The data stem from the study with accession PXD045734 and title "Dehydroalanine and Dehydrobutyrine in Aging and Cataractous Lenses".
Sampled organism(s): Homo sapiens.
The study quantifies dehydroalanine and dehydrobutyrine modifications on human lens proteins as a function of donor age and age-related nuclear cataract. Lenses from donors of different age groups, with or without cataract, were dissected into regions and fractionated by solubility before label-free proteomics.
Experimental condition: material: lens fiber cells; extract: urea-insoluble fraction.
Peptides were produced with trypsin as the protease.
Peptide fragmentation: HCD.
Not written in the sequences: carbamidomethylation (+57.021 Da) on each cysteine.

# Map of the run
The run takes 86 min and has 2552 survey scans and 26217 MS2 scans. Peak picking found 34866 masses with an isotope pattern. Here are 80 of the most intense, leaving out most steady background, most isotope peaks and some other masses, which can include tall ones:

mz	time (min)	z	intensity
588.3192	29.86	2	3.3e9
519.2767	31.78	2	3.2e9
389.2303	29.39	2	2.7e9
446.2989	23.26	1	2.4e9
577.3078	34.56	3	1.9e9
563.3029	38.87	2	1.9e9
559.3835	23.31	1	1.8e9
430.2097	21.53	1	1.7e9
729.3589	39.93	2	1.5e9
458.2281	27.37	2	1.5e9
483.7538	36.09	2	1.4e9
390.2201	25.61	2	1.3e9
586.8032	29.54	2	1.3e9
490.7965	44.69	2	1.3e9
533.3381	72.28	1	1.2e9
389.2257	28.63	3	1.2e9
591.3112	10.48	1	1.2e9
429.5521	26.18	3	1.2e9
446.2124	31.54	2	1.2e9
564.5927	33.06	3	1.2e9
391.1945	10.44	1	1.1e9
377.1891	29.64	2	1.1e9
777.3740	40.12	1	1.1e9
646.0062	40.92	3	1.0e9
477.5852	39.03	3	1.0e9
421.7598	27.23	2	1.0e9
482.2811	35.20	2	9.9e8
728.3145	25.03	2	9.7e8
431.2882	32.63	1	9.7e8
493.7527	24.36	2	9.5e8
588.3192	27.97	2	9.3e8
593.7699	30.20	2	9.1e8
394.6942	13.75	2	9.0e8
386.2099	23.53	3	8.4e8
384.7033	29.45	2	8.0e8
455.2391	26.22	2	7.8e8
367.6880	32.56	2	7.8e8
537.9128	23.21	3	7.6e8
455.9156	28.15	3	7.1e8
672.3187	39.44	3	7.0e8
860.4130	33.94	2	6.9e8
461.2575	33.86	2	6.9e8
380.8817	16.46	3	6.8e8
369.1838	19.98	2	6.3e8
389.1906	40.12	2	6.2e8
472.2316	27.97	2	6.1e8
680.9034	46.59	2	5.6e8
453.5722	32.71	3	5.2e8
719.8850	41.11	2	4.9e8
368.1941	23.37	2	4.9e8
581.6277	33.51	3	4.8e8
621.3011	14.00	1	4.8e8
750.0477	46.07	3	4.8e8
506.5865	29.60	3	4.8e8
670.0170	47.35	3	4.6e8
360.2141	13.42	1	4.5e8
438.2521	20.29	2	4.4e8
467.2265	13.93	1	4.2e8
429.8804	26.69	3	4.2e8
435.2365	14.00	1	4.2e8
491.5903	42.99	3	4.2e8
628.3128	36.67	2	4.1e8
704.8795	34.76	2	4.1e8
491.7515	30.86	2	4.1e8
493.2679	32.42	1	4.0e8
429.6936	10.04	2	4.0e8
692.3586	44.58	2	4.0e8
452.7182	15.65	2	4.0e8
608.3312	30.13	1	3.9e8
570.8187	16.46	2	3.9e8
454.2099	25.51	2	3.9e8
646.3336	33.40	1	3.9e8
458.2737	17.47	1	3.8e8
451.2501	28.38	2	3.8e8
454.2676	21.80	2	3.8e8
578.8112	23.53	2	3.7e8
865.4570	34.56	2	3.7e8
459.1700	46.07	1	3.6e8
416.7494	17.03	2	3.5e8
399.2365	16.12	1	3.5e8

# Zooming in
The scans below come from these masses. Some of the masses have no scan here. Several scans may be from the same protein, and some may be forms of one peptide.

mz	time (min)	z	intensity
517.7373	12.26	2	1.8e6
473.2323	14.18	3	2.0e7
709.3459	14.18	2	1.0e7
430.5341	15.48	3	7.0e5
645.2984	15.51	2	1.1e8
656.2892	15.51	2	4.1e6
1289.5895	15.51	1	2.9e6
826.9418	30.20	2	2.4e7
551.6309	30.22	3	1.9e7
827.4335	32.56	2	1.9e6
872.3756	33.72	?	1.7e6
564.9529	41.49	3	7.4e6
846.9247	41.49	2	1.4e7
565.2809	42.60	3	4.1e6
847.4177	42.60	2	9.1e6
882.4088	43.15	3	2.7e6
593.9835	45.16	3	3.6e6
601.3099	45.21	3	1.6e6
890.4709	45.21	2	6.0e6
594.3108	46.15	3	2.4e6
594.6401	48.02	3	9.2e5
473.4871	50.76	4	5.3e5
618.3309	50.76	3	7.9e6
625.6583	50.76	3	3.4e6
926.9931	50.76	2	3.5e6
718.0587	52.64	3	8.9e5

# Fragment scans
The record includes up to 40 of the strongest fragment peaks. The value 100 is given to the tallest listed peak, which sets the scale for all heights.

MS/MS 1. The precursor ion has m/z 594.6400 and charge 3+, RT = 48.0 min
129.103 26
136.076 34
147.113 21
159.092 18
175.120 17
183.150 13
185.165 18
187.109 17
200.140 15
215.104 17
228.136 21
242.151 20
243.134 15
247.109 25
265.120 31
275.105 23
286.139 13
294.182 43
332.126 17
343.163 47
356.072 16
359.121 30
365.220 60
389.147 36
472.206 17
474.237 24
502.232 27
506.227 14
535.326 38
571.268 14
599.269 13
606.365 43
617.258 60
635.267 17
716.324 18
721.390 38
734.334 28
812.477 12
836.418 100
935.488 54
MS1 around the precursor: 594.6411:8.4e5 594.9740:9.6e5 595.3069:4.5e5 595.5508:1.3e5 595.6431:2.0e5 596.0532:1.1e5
Rank 1: EYGGLDVLVN[Deamidated]N[Deamidated]AGIAFK
Estimated probability: 99%
Identified fragments:
129.103 y(1)-H2O
136.076 imm(Y)
147.113 y(1)
187.109 int DV-CO
215.104 int DV
228.136 int GGL
242.151 int AGI
265.120 a(2)
275.105 b(2)-H2O
286.139 int GLD
294.182 y(2)
332.126 b(3)-H2O
343.163 int GGLD
359.121 int N[Deamidated]N[Deamidated]AG
365.220 y(3)
389.147 b(4)-H2O
502.232 b(5)-H2O
535.326 y(5)
606.365 y(6)
617.258 b(6)-H2O
635.267 b(6)
716.324 b(7)-H2O
721.390 y(7)
734.334 b(7)
836.418 y(8)
935.488 y(9)

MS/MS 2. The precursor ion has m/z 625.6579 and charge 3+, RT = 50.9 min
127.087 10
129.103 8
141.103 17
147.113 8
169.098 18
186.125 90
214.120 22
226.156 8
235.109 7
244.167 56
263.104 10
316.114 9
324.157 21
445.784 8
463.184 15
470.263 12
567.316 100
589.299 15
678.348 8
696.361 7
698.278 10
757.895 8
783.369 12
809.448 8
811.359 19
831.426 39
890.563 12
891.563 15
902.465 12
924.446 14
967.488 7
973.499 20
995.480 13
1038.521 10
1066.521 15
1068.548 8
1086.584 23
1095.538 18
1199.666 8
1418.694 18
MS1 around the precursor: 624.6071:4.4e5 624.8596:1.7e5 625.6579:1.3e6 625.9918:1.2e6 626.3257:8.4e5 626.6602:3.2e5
Rank 1: no peptide assigned

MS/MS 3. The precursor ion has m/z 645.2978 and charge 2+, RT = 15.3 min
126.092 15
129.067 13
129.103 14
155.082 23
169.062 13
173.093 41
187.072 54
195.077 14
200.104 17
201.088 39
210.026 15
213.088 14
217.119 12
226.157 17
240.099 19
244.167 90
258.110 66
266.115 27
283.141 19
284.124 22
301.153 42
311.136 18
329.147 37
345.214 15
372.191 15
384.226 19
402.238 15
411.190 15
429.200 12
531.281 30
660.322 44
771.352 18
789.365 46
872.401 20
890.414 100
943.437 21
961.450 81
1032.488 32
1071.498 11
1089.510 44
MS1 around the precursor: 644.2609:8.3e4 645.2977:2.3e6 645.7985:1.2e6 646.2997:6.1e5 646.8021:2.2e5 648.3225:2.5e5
Rank 1: AEGAATEEEGTPK
Estimated probability: 99%
Identified fragments:
129.067 int GA
129.103 y(1)-H2O
169.062 int EG-H2O
173.093 a(2)
187.072 int EG
200.104 int GAA
201.088 b(2)
226.157 y(2)-H2O
240.099 b(3)-H2O
244.167 y(2)
258.110 b(3)
301.153 a(4)
311.136 b(4)-H2O
329.147 b(4)
345.214 y(3)
384.226 y(4)-H2O
402.238 y(4)
531.281 y(5)
660.322 y(6)
771.352 y(7)-H2O
789.365 y(7)
872.401 y(8)-H2O
890.414 y(8)
943.437 y(9)-H2O
961.450 y(9)
1032.488 y(10)
1071.498 y(11)-H2O
1089.510 y(11)

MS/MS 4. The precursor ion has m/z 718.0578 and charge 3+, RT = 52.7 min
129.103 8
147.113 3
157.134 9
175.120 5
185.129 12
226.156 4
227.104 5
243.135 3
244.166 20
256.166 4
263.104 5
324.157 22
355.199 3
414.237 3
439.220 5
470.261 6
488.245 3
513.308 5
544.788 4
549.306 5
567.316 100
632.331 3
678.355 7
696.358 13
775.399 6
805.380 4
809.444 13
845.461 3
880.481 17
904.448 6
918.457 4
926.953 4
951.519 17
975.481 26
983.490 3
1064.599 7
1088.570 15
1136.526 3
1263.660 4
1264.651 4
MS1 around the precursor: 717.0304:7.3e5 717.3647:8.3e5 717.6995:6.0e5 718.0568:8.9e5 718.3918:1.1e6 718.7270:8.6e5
Rank 1: GLKN[Deamidated]VFDEAILAALEPPEPK
Estimated probability: 95%
Identified fragments:
129.103 y(1)-H2O
147.113 y(1)
157.134 int AI-CO
185.129 int AI
226.156 y(2)-H2O
227.104 int EP
243.135 int LE
244.166 y(2)
256.166 int LAA
263.104 int FD
324.157 int EPP
355.199 y(3)-H2O
414.237 b(4)
470.261 y(4)
488.245 b(9)++
513.308 b(5)
544.788 b(10)++
549.306 y(5)-H2O
567.316 y(5)
678.355 y(6)-H2O
696.358 y(6)
775.399 b(7)
809.444 y(7)
880.481 y(8)
904.448 b(8)
951.519 y(9)
975.481 b(9)
1064.599 y(10)
1088.570 b(10)

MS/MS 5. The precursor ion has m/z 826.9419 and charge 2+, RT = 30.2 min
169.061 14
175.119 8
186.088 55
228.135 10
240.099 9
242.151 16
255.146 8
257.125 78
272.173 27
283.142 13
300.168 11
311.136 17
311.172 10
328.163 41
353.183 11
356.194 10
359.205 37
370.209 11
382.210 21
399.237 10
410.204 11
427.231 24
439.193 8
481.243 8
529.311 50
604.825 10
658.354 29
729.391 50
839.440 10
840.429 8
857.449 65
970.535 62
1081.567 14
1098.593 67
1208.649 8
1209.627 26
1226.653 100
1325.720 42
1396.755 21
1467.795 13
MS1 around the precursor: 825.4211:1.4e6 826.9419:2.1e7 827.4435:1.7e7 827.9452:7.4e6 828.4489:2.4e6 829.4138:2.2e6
Rank 1: GQAAVQQLQAEGLSPR
Estimated probability: 99%
Identified fragments:
169.061 b(2)-NH3
175.119 y(1)
186.088 b(2)
228.135 int VQ
240.099 b(3)-NH3
242.151 int QL
255.146 y(2)-NH3
257.125 b(3)
272.173 y(2)
300.168 a(4)
311.136 b(4)-NH3
328.163 b(4)
356.194 int VQQ
359.205 y(3)
370.209 int QQL
399.237 a(5)
410.204 b(5)-NH3
427.231 b(5)
529.311 y(5)
604.825 y(11)-H2O++
658.354 y(6)
729.391 y(7)
839.440 y(8)-H2O
840.429 y(8)-NH3
857.449 y(8)
970.535 y(9)
1081.567 y(10)-NH3
1098.593 y(10)
1208.649 y(11)-H2O
1209.627 y(11)-NH3
1226.653 y(11)
1325.720 y(12)
1396.755 y(13)
1467.795 y(14)

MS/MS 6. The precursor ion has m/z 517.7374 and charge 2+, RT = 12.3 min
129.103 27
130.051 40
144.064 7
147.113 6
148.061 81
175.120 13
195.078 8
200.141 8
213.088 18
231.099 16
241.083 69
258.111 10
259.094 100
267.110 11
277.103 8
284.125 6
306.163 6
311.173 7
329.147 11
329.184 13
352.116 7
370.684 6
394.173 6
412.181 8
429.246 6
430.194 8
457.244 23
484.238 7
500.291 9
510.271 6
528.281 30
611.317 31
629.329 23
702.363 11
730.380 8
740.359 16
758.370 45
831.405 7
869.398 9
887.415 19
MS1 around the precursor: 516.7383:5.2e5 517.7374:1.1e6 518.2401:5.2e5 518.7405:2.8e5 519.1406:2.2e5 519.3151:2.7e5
Rank 1: KAEGAATEEE
Estimated probability: 99%
Identified fragments:
130.051 y(1)-H2O
148.061 y(1)
200.141 b(2)
213.088 int TE-H2O
231.099 int TE
258.111 int AEG
259.094 y(2)-H2O
277.103 y(2)
306.163 b(7)-H2O++
311.173 b(3)-H2O
329.147 int AEGA
329.184 b(3)
370.684 b(8)-H2O++
429.246 a(5)
457.244 b(5)
510.271 b(6)-H2O
528.281 b(6)
611.317 b(7)-H2O
629.329 b(7)
730.380 a(8)
740.359 b(8)-H2O
758.370 b(8)
869.398 b(9)-H2O
887.415 b(9)

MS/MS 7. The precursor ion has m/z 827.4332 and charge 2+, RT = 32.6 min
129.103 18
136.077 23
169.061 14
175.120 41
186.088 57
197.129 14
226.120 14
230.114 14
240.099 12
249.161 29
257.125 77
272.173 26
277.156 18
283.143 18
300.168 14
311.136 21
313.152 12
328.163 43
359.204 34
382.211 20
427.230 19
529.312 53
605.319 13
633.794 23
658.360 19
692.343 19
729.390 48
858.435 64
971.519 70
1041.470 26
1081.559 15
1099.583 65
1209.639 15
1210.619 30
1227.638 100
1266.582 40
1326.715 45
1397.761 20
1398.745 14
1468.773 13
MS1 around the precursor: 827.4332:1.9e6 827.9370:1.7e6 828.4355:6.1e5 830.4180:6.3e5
Against scan 5, this peptide measures about 0.98 Da heavier. Shared peaks include that scan's b(4), b(5), y(1), y(2), y(3), y(5), y(6) and y(7). Shifted by that mass: scan 5's y(8) to 858.435, y(9) to 971.519, y(10) to 1099.583, y(11) to 1227.638, y(12) to 1326.715.
Rank 1: GQAAVQQLQ[Deamidated]AEGLSPR
Estimated probability: 99%
Identified fragments:
169.061 b(2)-NH3
175.120 y(1)
186.088 b(2)
240.099 b(3)-NH3
257.125 b(3)
272.173 y(2)
300.168 a(4)
311.136 b(4)-NH3
328.163 b(4)
359.204 y(3)
427.230 b(5)
529.312 y(5)
605.319 y(11)-H2O++
658.360 y(6)
729.390 y(7)
858.435 y(8)
971.519 y(9)
1081.559 y(10)-H2O
1099.583 y(10)
1209.639 y(11)-H2O
1210.619 y(11)-NH3
1227.638 y(11)
1326.715 y(12)
1397.761 y(13)
1468.773 y(14)

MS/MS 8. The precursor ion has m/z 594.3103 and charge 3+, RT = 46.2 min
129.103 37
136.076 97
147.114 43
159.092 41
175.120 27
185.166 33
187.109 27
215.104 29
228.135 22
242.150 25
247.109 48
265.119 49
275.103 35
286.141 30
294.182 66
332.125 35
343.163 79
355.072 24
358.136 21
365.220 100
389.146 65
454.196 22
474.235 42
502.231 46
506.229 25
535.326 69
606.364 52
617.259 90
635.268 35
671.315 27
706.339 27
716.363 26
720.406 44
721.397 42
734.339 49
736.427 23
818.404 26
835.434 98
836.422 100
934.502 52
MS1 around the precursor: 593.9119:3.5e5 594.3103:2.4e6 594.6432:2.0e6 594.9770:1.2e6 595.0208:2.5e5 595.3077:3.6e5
Compared with scan 1, the neutral mass is about 0.99 Da lighter. The peaks in common include scan 1's b(6), b(7), y(1), y(2), y(3), y(5) and y(6). Shifted by that mass: scan 1's y(7) to 720.406, y(8) to 835.434, y(9) to 934.502.
Rank 1: EYGGLDVLVN[Deamidated]NAGIAFK
Estimated probability: 65%
Could also be: EYGGLDVLVNN[Deamidated]AGIAFK, 35%
Localization is not certain.
Identified fragments under the best match:
129.103 y(1)-H2O
136.076 imm(Y)
147.114 y(1)
187.109 int DV-CO
215.104 int DV
228.135 int GGL
242.150 int AGI
265.119 a(2)
275.103 b(2)-H2O
286.141 int GLD
294.182 y(2)
332.125 b(3)-H2O
343.163 int GGLD
358.136 int N[Deamidated]NAG
365.220 y(3)
389.146 b(4)-H2O
502.231 b(5)-H2O
535.326 y(5)
606.364 y(6)
617.259 b(6)-H2O
635.268 b(6)
706.339 a(7)
720.406 y(7)
734.339 b(7)
818.404 y(8)-NH3
835.434 y(8)
934.502 y(9)

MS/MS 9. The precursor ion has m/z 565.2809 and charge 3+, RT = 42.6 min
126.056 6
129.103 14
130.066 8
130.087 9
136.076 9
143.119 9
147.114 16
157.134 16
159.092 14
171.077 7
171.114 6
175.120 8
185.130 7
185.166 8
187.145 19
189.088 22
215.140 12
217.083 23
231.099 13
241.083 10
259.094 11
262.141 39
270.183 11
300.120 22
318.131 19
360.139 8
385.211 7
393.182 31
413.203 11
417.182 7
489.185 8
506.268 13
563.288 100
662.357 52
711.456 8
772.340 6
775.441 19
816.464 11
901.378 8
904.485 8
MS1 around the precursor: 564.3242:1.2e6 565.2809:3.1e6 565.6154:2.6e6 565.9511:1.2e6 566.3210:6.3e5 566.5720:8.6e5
Rank 1: SETITEEELVGLMN[Deamidated]K
Estimated probability: 99%
Identified fragments:
129.103 y(1)-H2O
130.087 y(1)-NH3
143.119 int GL-CO
147.114 y(1)
171.114 int GL
187.145 int TI-CO
189.088 a(2)
215.140 int TI
217.083 b(2)
231.099 int ET
241.083 int EE-H2O
259.094 int EE
262.141 y(2)
270.183 int LVG
300.120 b(3)-H2O
318.131 b(3)
360.139 int TEE
393.182 y(3)
413.203 b(4)-H2O
417.182 int GLMN[Deamidated]
489.185 int TEEE
506.268 y(4)
563.288 y(5)
662.357 y(6)
772.340 b(7)-H2O
775.441 y(7)
901.378 b(8)-H2O
904.485 y(8)

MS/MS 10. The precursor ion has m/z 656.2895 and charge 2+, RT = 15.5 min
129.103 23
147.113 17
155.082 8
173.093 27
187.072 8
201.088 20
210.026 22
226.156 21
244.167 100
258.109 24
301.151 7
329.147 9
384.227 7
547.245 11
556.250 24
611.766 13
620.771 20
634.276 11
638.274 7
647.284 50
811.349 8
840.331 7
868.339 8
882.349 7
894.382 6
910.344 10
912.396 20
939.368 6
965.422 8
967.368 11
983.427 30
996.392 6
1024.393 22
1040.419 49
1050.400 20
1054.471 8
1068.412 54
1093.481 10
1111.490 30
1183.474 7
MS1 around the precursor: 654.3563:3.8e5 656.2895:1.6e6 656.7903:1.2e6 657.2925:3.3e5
Relative to scan 3, this peptide measures about 21.98 Da heavier. Shared peaks include scan 3's b(2), b(3), b(4) and y(2). Moved by the same mass: scan 3's y(7) to 811.349, y(8) to 912.396, y(9) to 983.427, y(10) to 1054.471, y(11) to 1111.490.
Rank 1: AEGAATEEEGTPK, carrying a sodium ion in place of a proton (+21.982 Da) at an undetermined site
Estimated probability: 90%
Identified fragments:
129.103 y(1)-H2O
147.113 y(1)
173.093 a(2)
187.072 int EG
201.088 b(2)
226.156 y(2)-H2O
244.167 y(2)
258.109 b(3)
301.151 a(4)
329.147 b(4)
384.227 y(4)-H2O
547.245 y(11)-H2O++
556.250 y(11)++
611.766 y(12)-H2O++
620.771 y(12)++
647.284 precursor-H2O++
811.349 y(7)
882.349 a(9)
894.382 y(8)-H2O
910.344 b(9)
912.396 y(8)
939.368 a(10)
965.422 y(9)-H2O
967.368 b(10)
983.427 y(9)
1040.419 a(11)
1050.400 b(11)-H2O
1054.471 y(10)
1068.412 b(11)
1093.481 y(11)-H2O
1111.490 y(11)

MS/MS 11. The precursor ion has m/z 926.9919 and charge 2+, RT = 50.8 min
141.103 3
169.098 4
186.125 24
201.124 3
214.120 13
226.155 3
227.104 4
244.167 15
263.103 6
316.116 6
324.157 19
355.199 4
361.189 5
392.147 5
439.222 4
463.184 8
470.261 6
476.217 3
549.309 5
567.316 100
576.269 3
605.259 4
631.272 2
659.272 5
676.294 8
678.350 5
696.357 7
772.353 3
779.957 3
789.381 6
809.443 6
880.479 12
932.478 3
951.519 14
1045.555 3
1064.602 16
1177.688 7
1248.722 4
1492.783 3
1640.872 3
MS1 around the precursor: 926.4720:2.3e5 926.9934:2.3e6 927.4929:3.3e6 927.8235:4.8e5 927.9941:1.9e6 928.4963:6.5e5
Against scan 4, this peptide measures about 299.18 Da lighter. The peaks in common include scan 4's y(2), y(4), y(5), y(6), y(7), y(8), y(9) and y(10). Moved by the same mass: scan 4's b(5) to 214.120 (b(2) here), b(7) to 476.217 (b(4) here), b(8) to 605.259 (b(5) here), b(9) to 676.294 (b(6) here), b(10) to 789.381 (b(7) here).
Rank 1: NVFDEAILAALEPPEPK
Estimated probability: 99%
Identified fragments:
186.125 a(2)
214.120 b(2)
226.155 y(2)-H2O
227.104 int EP
244.167 y(2)
263.103 int FD
316.116 int DEA
324.157 int EPP
355.199 y(3)-H2O
361.189 b(3)
392.147 int FDE
463.184 int FDEA
470.261 y(4)
476.217 b(4)
549.309 y(5)-H2O
567.316 y(5)
605.259 b(5)
659.272 b(6)-NH3
676.294 b(6)
678.350 y(6)-H2O
696.357 y(6)
772.353 b(7)-NH3
789.381 b(7)
809.443 y(7)
880.479 y(8)
951.519 y(9)
1064.602 y(10)
1177.688 y(11)
1248.722 y(12)
1492.783 y(14)

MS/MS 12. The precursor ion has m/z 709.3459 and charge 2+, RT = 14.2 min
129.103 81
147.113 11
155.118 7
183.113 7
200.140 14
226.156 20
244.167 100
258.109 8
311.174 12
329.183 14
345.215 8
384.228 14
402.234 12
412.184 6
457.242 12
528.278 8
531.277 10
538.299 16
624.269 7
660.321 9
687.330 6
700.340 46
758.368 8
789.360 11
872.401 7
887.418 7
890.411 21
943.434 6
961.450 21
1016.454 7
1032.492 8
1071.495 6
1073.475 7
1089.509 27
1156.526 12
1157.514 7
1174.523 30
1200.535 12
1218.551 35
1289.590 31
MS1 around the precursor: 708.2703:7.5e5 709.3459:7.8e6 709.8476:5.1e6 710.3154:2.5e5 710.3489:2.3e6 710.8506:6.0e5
Compared with scan 3, this peptide measures about 128.10 Da heavier. Recurring here: that scan's y(4), y(5), y(6), y(7), y(8), y(9), y(10) and y(11). Moved by the same mass: that scan's b(2) to 329.183 (b(3) here), b(4) to 457.242 (b(5) here).
Rank 1: KAEGAATEEEGTPK
Estimated probability: 99%
Identified fragments:
129.103 y(1)-H2O
147.113 y(1)
183.113 b(2)-NH3
200.140 b(2)
226.156 y(2)-H2O
244.167 y(2)
258.109 int AEG
311.174 b(3)-H2O
329.183 b(3)
345.215 y(3)
384.228 y(4)-H2O
402.234 y(4)
457.242 b(5)
528.278 b(6)
531.277 y(5)
660.321 y(6)
700.340 precursor-H2O++
758.368 b(8)
789.360 y(7)
872.401 y(8)-H2O
887.418 b(9)
890.411 y(8)
943.434 y(9)-H2O
961.450 y(9)
1016.454 b(10)
1032.492 y(10)
1071.495 y(11)-H2O
1073.475 b(11)
1089.509 y(11)
1156.526 b(12)-H2O
1174.523 b(12)
1200.535 y(12)-H2O
1218.551 y(12)
1289.590 y(13)

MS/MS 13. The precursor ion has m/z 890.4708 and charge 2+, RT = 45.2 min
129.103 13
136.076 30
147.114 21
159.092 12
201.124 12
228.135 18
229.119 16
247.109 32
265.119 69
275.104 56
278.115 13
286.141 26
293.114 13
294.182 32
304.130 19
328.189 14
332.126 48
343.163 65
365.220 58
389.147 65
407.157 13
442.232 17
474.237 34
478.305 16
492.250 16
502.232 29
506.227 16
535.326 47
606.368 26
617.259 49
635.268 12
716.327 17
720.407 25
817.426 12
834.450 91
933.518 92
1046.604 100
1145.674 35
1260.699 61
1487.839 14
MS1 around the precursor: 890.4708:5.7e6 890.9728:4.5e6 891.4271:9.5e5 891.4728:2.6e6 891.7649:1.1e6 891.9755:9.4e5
Against scan 1, this peptide measures about 1.97 Da lighter. Shared peaks include that scan's b(6), y(1), y(2), y(3), y(5) and y(6). Shifted by that mass: scan 1's y(8) to 834.450, y(9) to 933.518.
Rank 1: EYGGLDVLVNNAGIAFK
Estimated probability: 99%
Identified fragments:
129.103 y(1)-H2O
136.076 imm(Y)
147.114 y(1)
201.124 int LD-CO
228.135 int GGL
229.119 int LD
265.119 a(2)
275.104 b(2)-H2O
278.115 int YGG
286.141 int GLD
293.114 b(2)
294.182 y(2)
328.189 int LDV
332.126 b(3)-H2O
343.163 int GGLD
365.220 y(3)
389.147 b(4)-H2O
407.157 b(4)
478.305 y(4)
502.232 b(5)-H2O
535.326 y(5)
606.368 y(6)
617.259 b(6)-H2O
635.268 b(6)
716.327 b(7)-H2O
720.407 y(7)
817.426 y(8)-NH3
834.450 y(8)
933.518 y(9)
1046.604 y(10)
1145.674 y(11)
1260.699 y(12)
1487.839 y(15)

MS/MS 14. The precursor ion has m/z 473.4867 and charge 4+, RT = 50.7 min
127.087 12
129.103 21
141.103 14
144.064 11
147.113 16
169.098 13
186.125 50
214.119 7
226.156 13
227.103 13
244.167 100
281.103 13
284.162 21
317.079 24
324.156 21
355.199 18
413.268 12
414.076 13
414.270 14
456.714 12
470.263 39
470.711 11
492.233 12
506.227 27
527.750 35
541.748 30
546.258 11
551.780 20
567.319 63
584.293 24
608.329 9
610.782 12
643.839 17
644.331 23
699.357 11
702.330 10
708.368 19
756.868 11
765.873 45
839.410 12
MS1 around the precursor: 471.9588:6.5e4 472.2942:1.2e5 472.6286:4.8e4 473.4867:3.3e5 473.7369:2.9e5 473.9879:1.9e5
Rank 1: no reliable match

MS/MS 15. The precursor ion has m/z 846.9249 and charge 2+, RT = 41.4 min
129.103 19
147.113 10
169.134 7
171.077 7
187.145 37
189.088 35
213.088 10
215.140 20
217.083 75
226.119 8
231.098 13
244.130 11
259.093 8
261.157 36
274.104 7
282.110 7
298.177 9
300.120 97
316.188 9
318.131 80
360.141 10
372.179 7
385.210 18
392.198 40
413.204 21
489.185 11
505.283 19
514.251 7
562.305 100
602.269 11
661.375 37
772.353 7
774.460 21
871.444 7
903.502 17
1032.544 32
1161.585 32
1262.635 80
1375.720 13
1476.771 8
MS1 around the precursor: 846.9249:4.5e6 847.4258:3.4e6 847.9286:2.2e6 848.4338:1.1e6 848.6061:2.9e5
Compared with scan 9, this peptide measures about 0.99 Da lighter. Shared peaks include that scan's b(2), b(3) and y(1). Moved by the same mass: scan 9's y(2) to 261.157, y(3) to 392.198, y(4) to 505.283, y(5) to 562.305, y(6) to 661.375.
Rank 1: SETITEEELVGLMNK
Estimated probability: 99%
Identified fragments:
129.103 y(1)-H2O
147.113 y(1)
187.145 int TI-CO
189.088 a(2)
213.088 int ET-H2O
215.140 int TI
217.083 b(2)
231.098 int ET
244.130 y(2)-NH3
259.093 int EE
261.157 y(2)
298.177 int TIT-H2O
300.120 b(3)-H2O
316.188 int TIT
318.131 b(3)
360.141 int TEE
372.179 int EEL
392.198 y(3)
413.204 b(4)-H2O
489.185 int TEEE
505.283 y(4)
514.251 b(5)-H2O
562.305 y(5)
661.375 y(6)
774.460 y(7)
903.502 y(8)
1032.544 y(9)
1161.585 y(10)
1262.635 y(11)
1375.720 y(12)
1476.771 y(13)

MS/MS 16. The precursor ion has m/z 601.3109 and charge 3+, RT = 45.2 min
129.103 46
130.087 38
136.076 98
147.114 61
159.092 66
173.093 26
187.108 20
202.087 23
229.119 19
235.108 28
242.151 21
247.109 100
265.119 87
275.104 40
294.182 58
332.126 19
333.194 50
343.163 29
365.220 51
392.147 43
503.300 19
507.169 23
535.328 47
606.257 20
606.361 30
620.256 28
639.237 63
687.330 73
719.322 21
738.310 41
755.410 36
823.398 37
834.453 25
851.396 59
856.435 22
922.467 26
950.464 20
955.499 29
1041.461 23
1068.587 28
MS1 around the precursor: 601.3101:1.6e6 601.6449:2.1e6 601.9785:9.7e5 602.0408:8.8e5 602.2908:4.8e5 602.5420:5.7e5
Rank 1: no confident match

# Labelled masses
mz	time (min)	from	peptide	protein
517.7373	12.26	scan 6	KAEGAATEEE	BASP1
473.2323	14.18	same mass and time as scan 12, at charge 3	KAEGAATEEEGTPK	BASP1
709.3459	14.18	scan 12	KAEGAATEEEGTPK	BASP1
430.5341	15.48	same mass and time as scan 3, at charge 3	AEGAATEEEGTPK	BASP1
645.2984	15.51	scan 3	AEGAATEEEGTPK	BASP1
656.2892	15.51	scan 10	AEGAATEEEGTPK and a sodium ion in place of a proton (+21.982 Da), position not fixed by the fragments	BASP1
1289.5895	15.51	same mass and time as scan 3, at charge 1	AEGAATEEEGTPK	BASP1
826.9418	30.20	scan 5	GQAAVQQLQAEGLSPR	CBR1 (or a close relative)
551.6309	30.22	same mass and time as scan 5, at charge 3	GQAAVQQLQAEGLSPR	CBR1 (or a close relative)
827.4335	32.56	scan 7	GQAAVQQLQ[Deamidated]AEGLSPR	CBR1 (or a close relative)
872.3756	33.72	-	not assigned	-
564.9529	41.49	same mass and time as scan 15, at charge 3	SETITEEELVGLMNK	CBR1
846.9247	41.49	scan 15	SETITEEELVGLMNK	CBR1
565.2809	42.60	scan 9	SETITEEELVGLMN[Deamidated]K	CBR1
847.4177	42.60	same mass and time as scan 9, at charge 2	SETITEEELVGLMN[Deamidated]K	CBR1
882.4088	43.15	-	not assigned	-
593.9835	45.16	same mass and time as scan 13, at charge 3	EYGGLDVLVNNAGIAFK	CBR1
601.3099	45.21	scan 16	not assigned	-
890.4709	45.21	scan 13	EYGGLDVLVNNAGIAFK	CBR1
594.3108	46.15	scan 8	EYGGLDVLVN[Deamidated]NAGIAFK (site uncertain)	CBR1
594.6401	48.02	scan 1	EYGGLDVLVN[Deamidated]N[Deamidated]AGIAFK	CBR1
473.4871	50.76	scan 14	not assigned	-
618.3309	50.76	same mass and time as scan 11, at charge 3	NVFDEAILAALEPPEPK	CDC42
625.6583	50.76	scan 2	not assigned	-
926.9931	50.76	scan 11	NVFDEAILAALEPPEPK	CDC42
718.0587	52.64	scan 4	GLKN[Deamidated]VFDEAILAALEPPEPK	CDC42

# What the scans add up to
- Scans 1, 5, 7, 8, 9, 13 and 15: 3 peptides of Carbonyl reductase [NADPH] 1 (CBR1, P16152). These scans cover residues 43-58, 80-96 and 160-174 of its 277 residues. 1 of the peptides could also come from a close relative.
- Scans 3, 6, 10 and 12: 3 peptides of Brain acid soluble protein 1 (BASP1, P80723). These scans cover residues 25-38 of its 227 residues.
- Scans 4 and 11: 2 peptides of Cell division control protein 42 homolog (CDC42, P60953). These scans cover residues 164-183 of its 191 residues.